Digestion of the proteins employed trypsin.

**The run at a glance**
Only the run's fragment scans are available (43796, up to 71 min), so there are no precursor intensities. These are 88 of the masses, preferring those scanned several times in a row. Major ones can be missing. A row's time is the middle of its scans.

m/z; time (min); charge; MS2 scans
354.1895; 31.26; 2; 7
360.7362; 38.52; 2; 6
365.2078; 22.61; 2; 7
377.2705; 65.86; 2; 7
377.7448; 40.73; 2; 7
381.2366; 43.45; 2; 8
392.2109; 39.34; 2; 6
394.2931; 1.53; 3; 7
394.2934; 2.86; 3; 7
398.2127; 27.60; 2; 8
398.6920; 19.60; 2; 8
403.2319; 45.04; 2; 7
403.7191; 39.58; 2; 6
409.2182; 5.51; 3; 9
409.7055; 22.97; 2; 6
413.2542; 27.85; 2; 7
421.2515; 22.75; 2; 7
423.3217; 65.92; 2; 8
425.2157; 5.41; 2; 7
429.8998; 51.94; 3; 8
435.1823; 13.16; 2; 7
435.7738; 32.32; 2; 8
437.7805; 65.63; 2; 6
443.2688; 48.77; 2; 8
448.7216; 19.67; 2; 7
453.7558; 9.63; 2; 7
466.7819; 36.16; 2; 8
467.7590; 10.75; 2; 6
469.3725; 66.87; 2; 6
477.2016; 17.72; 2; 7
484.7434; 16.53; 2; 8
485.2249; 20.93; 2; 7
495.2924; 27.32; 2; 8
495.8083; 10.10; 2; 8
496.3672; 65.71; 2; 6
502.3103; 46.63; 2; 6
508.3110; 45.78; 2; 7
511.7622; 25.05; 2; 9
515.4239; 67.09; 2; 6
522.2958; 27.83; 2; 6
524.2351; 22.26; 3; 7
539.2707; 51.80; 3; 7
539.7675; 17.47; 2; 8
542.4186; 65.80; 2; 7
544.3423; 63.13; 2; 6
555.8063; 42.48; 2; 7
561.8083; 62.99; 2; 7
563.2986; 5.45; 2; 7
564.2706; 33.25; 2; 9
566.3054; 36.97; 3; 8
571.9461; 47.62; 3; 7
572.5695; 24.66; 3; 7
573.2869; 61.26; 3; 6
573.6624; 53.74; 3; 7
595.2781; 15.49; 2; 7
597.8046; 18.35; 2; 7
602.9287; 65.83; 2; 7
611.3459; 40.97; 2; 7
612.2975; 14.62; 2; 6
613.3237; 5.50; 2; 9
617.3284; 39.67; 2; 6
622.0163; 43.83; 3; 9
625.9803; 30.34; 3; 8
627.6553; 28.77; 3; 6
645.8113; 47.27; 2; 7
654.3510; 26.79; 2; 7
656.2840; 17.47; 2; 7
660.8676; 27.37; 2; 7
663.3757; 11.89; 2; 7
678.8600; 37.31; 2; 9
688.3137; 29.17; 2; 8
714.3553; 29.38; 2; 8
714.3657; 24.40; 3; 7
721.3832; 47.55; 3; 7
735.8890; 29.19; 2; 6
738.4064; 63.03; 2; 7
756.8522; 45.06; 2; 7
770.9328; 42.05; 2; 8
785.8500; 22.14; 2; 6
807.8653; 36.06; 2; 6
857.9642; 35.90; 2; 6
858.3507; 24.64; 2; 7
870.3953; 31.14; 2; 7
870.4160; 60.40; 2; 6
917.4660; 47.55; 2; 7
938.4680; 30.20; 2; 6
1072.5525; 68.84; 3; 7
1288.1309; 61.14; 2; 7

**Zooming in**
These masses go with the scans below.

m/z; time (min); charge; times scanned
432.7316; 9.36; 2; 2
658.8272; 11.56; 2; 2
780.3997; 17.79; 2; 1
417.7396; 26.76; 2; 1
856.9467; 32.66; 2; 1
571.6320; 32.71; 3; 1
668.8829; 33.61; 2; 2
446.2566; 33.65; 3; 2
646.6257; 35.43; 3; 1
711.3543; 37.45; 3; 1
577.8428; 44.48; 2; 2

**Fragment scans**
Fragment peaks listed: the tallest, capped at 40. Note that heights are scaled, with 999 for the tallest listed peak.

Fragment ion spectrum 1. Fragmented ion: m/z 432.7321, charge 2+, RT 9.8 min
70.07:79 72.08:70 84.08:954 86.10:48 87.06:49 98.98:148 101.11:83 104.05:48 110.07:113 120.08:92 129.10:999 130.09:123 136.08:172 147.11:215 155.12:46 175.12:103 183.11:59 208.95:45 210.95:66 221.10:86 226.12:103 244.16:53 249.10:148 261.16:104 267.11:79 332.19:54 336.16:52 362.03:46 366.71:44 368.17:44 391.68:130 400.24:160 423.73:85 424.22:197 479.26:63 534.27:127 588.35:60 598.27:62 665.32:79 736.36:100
Call: KAADFANK (0.99)
Fragment ions: [(84.08, "imm(K-NH3)"), (87.06, "imm(N)"), (101.11, "a1"), (120.08, "imm(F)"), (129.10, "y1-H2O"), (130.09, "y1-NH3"), (147.11, "y1"), (183.11, "b2-NH3"), (261.16, "y2"), (332.19, "y3"), (424.22, "precursor-NH3 2+"), (479.26, "y4"), (665.32, "y6"), (736.36, "y7")]

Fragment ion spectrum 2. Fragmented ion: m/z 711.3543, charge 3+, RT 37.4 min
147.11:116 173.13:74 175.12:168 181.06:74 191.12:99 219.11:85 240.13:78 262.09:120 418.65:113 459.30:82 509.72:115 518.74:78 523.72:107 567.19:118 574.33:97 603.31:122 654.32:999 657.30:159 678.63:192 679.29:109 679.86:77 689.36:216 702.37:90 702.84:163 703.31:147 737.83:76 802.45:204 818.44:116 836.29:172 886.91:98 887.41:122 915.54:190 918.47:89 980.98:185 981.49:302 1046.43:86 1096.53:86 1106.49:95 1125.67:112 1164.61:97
Call: GLPGDC[Carbamidomethyl]HPGDPILIDDGKVR with an M+1 precursor (0.90)
Fragment ions: [(175.12, "y1"), (459.30, "y4"), (574.33, "y5"), (689.36, "y6"), (802.45, "y7"), (915.54, "y8"), (980.98, "y18 2+"), (981.49, "y18 2+ M+1"), (1125.67, "y10")]

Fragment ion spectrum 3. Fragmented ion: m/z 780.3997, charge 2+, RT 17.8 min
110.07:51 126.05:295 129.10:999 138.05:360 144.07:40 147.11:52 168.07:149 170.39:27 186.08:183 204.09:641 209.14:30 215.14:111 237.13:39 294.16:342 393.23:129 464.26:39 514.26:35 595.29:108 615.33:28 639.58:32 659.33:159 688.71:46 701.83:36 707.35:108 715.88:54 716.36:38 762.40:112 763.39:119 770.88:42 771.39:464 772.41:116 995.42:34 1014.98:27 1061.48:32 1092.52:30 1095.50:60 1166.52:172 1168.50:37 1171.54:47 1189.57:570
Call: unknown

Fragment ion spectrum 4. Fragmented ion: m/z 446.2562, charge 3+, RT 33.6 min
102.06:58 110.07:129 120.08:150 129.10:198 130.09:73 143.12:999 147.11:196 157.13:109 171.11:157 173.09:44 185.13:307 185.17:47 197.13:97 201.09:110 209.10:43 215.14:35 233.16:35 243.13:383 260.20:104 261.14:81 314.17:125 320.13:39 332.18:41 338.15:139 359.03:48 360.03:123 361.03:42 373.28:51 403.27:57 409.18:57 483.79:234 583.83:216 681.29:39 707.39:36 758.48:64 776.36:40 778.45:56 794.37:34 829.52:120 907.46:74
Call: GIAEHAANSILIK (0.99)
Fragment ions: [(102.06, "imm(E)"), (110.07, "imm(H)"), (129.10, "y1-H2O"), (130.09, "y1-NH3"), (143.12, "a2"), (147.11, "y1"), (157.13, "internal-IA-CO"), (171.11, "b2"), (173.09, "internal-AE-CO"), (185.13, "internal-IA"), (201.09, "internal-AE"), (209.10, "internal-HA"), (260.20, "y2"), (314.17, "internal-IAE"), (320.13, "internal-AEH-H2O"), (338.15, "internal-AEH"), (373.28, "y3"), (409.18, "internal-AEHA"), (483.79, "y9 2+"), (583.83, "y11 2+"), (758.48, "y7"), (829.52, "y8")]

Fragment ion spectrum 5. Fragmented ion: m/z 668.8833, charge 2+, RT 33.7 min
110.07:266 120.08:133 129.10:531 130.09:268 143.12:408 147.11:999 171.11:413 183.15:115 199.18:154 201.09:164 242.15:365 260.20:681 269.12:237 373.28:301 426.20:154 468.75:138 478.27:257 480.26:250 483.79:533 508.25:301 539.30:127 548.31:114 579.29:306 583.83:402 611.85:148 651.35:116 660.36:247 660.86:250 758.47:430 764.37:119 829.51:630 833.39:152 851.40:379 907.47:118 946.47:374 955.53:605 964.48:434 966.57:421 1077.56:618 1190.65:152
The same neutral mass as scan 4, in a different charge state and at about the same time. Shared peaks include scan 4's b2, y1, y2, y3, y7, y8, y9 2+ and y11 2+.
Call: GIAEHAANSILIK (0.99)
Fragment ions: [(110.07, "imm(H)"), (129.10, "y1-H2O"), (130.09, "y1-NH3"), (143.12, "a2"), (147.11, "y1"), (171.11, "b2"), (201.09, "internal-AE"), (242.15, "b3"), (260.20, "y2"), (373.28, "y3"), (426.20, "b9 2+"), (480.26, "a5"), (483.79, "y9 2+"), (508.25, "b5"), (539.30, "y10-H2O 2+"), (548.31, "y10 2+"), (579.29, "b6"), (583.83, "y11 2+"), (758.47, "y7"), (764.37, "b8"), (829.51, "y8"), (833.39, "b9-H2O"), (851.40, "b9"), (946.47, "b10-H2O"), (964.48, "b10"), (966.57, "y9"), (1077.56, "b11"), (1190.65, "b12")]

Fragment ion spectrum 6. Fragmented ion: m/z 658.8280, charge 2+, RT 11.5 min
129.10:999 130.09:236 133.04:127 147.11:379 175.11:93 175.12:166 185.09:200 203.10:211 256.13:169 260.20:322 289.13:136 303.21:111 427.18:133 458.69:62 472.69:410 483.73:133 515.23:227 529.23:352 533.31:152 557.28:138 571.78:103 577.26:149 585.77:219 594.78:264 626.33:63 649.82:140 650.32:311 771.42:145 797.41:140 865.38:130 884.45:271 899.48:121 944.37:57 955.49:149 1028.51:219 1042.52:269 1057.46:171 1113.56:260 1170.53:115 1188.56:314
Call: KC[Carbamidomethyl]EQTHC[Carbamidomethyl]IIK (0.99)
Fragment ions: [(129.10, "y1-H2O"), (130.09, "y1-NH3"), (133.04, "imm(C(cam))"), (147.11, "y1"), (260.20, "y2"), (289.13, "b2"), (472.69, "b7 2+"), (529.23, "b8 2+"), (533.31, "y4"), (577.26, "b9-NH3 2+"), (585.77, "b9 2+"), (594.78, "y9 2+"), (649.82, "precursor-H2O 2+"), (650.32, "precursor-NH3 2+"), (771.42, "y6"), (899.48, "y7"), (944.37, "b7"), (1028.51, "y8"), (1057.46, "b8"), (1170.53, "b9"), (1188.56, "y9")]

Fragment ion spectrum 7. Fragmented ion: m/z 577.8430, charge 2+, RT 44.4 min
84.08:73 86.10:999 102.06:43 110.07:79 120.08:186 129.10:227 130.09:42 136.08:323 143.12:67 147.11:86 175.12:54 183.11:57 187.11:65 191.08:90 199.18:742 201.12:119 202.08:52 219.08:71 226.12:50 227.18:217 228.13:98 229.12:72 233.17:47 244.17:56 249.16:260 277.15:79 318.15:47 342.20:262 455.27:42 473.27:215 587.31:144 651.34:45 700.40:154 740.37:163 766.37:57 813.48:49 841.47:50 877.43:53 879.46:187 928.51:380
Call: LIDIINPTQK (0.99)
Fragment ions: [(84.08, "imm(K-NH3)"), (86.10, "imm(L/I)"), (129.10, "y1-H2O"), (130.09, "y1-NH3"), (147.11, "y1"), (199.18, "a2"), (201.12, "internal-ID-CO"), (227.18, "b2"), (228.13, "internal-IN"), (229.12, "internal-ID"), (342.20, "b3"), (473.27, "y4"), (587.31, "y5"), (700.40, "y6"), (813.48, "y7"), (928.51, "y8")]

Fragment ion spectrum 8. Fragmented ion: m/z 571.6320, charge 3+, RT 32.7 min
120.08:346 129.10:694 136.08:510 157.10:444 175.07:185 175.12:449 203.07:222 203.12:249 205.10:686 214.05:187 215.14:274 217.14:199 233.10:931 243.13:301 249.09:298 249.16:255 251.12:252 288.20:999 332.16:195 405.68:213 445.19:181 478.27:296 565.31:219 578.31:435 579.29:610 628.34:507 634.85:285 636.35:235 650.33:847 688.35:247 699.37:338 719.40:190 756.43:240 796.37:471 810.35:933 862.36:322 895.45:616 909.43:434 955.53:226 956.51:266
Call: SDIEIAQEAKPQDIR (0.99)
Fragment ions: [(175.07, "a2"), (175.12, "y1"), (203.07, "b2"), (288.20, "y2"), (445.19, "b4"), (578.31, "y10 2+"), (628.34, "y5"), (634.85, "y11 2+"), (699.37, "y12 2+"), (956.51, "y8")]
Probable co-eluting peptide: TM[Oxidation]VC[Carbamidomethyl]AGGYIR (2+), giving b2 249.09, y5 565.31, y6 636.35, y7 796.37, y8 895.45

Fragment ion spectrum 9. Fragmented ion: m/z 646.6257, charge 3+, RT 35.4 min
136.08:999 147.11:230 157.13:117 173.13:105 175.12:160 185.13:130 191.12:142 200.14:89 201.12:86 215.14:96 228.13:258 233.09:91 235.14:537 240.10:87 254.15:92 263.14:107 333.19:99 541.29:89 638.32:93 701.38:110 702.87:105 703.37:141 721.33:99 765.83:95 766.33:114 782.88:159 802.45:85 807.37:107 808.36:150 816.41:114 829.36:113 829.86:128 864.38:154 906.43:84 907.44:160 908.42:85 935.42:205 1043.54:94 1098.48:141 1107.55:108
Call: YVQQGTYYAYC[Carbamidomethyl]HAWK (0.99)
Fragment ions: [(136.08, "imm(Y)"), (147.11, "y1"), (200.14, "internal-VQ-CO"), (228.13, "internal-VQ"), (235.14, "a2"), (263.14, "b2"), (333.19, "y2"), (541.29, "y4"), (829.36, "y13-H2O 2+"), (829.86, "y13-NH3 2+"), (864.38, "y6"), (935.42, "y7"), (1098.48, "y8")]

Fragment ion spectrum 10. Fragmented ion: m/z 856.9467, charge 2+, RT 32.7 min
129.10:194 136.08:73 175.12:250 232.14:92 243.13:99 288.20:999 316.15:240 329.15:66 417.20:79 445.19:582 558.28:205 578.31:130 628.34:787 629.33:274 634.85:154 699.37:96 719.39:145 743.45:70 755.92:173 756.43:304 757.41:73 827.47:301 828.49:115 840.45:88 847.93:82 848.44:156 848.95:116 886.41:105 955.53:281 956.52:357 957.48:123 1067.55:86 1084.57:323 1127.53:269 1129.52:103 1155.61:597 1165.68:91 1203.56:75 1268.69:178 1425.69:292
Same neutral mass as scan 8, in a different charge state and at about the same time. Recurring here: that scan's b4, y1, y2, y5, y8, y10 2+, y11 2+ and y12 2+.
Call: SDIEIAQEAKPQDIR (0.99)
Fragment ions: [(175.12, "y1"), (243.13, "internal-IE"), (288.20, "y2"), (316.15, "b3"), (329.15, "internal-AQE"), (417.20, "a4"), (445.19, "b4"), (558.28, "b5"), (578.31, "y10 2+"), (628.34, "y5"), (634.85, "y11 2+"), (699.37, "y12 2+"), (755.92, "y13 2+"), (756.43, "y6"), (827.47, "y7"), (848.44, "precursor-NH3 2+"), (886.41, "b8"), (956.52, "y8"), (1067.55, "b10-H2O"), (1084.57, "y9"), (1155.61, "y10"), (1268.69, "y11"), (1425.69, "b13")]

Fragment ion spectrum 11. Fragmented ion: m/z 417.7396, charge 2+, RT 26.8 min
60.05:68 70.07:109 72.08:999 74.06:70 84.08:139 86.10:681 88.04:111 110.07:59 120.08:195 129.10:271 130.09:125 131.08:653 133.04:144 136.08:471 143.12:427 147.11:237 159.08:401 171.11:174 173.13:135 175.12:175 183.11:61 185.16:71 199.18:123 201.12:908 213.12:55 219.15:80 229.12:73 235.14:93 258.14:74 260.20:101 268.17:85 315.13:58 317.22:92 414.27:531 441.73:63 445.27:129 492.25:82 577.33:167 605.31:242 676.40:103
Call: SAVYPGIK (0.99)
Fragment ions: [(60.05, "a1"), (70.07, "imm(P)"), (72.08, "imm(V)"), (84.08, "imm(K-NH3)"), (86.10, "imm(L/I)"), (129.10, "y1-H2O"), (130.09, "y1-NH3"), (131.08, "a2"), (136.08, "imm(Y)"), (143.12, "internal-AV-CO"), (147.11, "y1"), (159.08, "b2"), (171.11, "internal-AV"), (258.14, "b3"), (260.20, "y2"), (268.17, "internal-PGI"), (317.22, "y3"), (414.27, "y4"), (577.33, "y5"), (676.40, "y6")]

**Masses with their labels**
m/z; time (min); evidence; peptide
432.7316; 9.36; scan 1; KAADFANK
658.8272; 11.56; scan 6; KC[Carbamidomethyl]EQTHC[Carbamidomethyl]IIK
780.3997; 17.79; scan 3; no label
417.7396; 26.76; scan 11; SAVYPGIK
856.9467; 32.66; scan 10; SDIEIAQEAKPQDIR
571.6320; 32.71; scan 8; SDIEIAQEAKPQDIR
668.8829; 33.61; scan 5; GIAEHAANSILIK
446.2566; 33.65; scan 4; GIAEHAANSILIK
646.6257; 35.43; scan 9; YVQQGTYYAYC[Carbamidomethyl]HAWK
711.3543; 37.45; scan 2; GLPGDC[Carbamidomethyl]HPGDPILIDDGKVR with an M+1 precursor
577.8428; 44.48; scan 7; LIDIINPTQK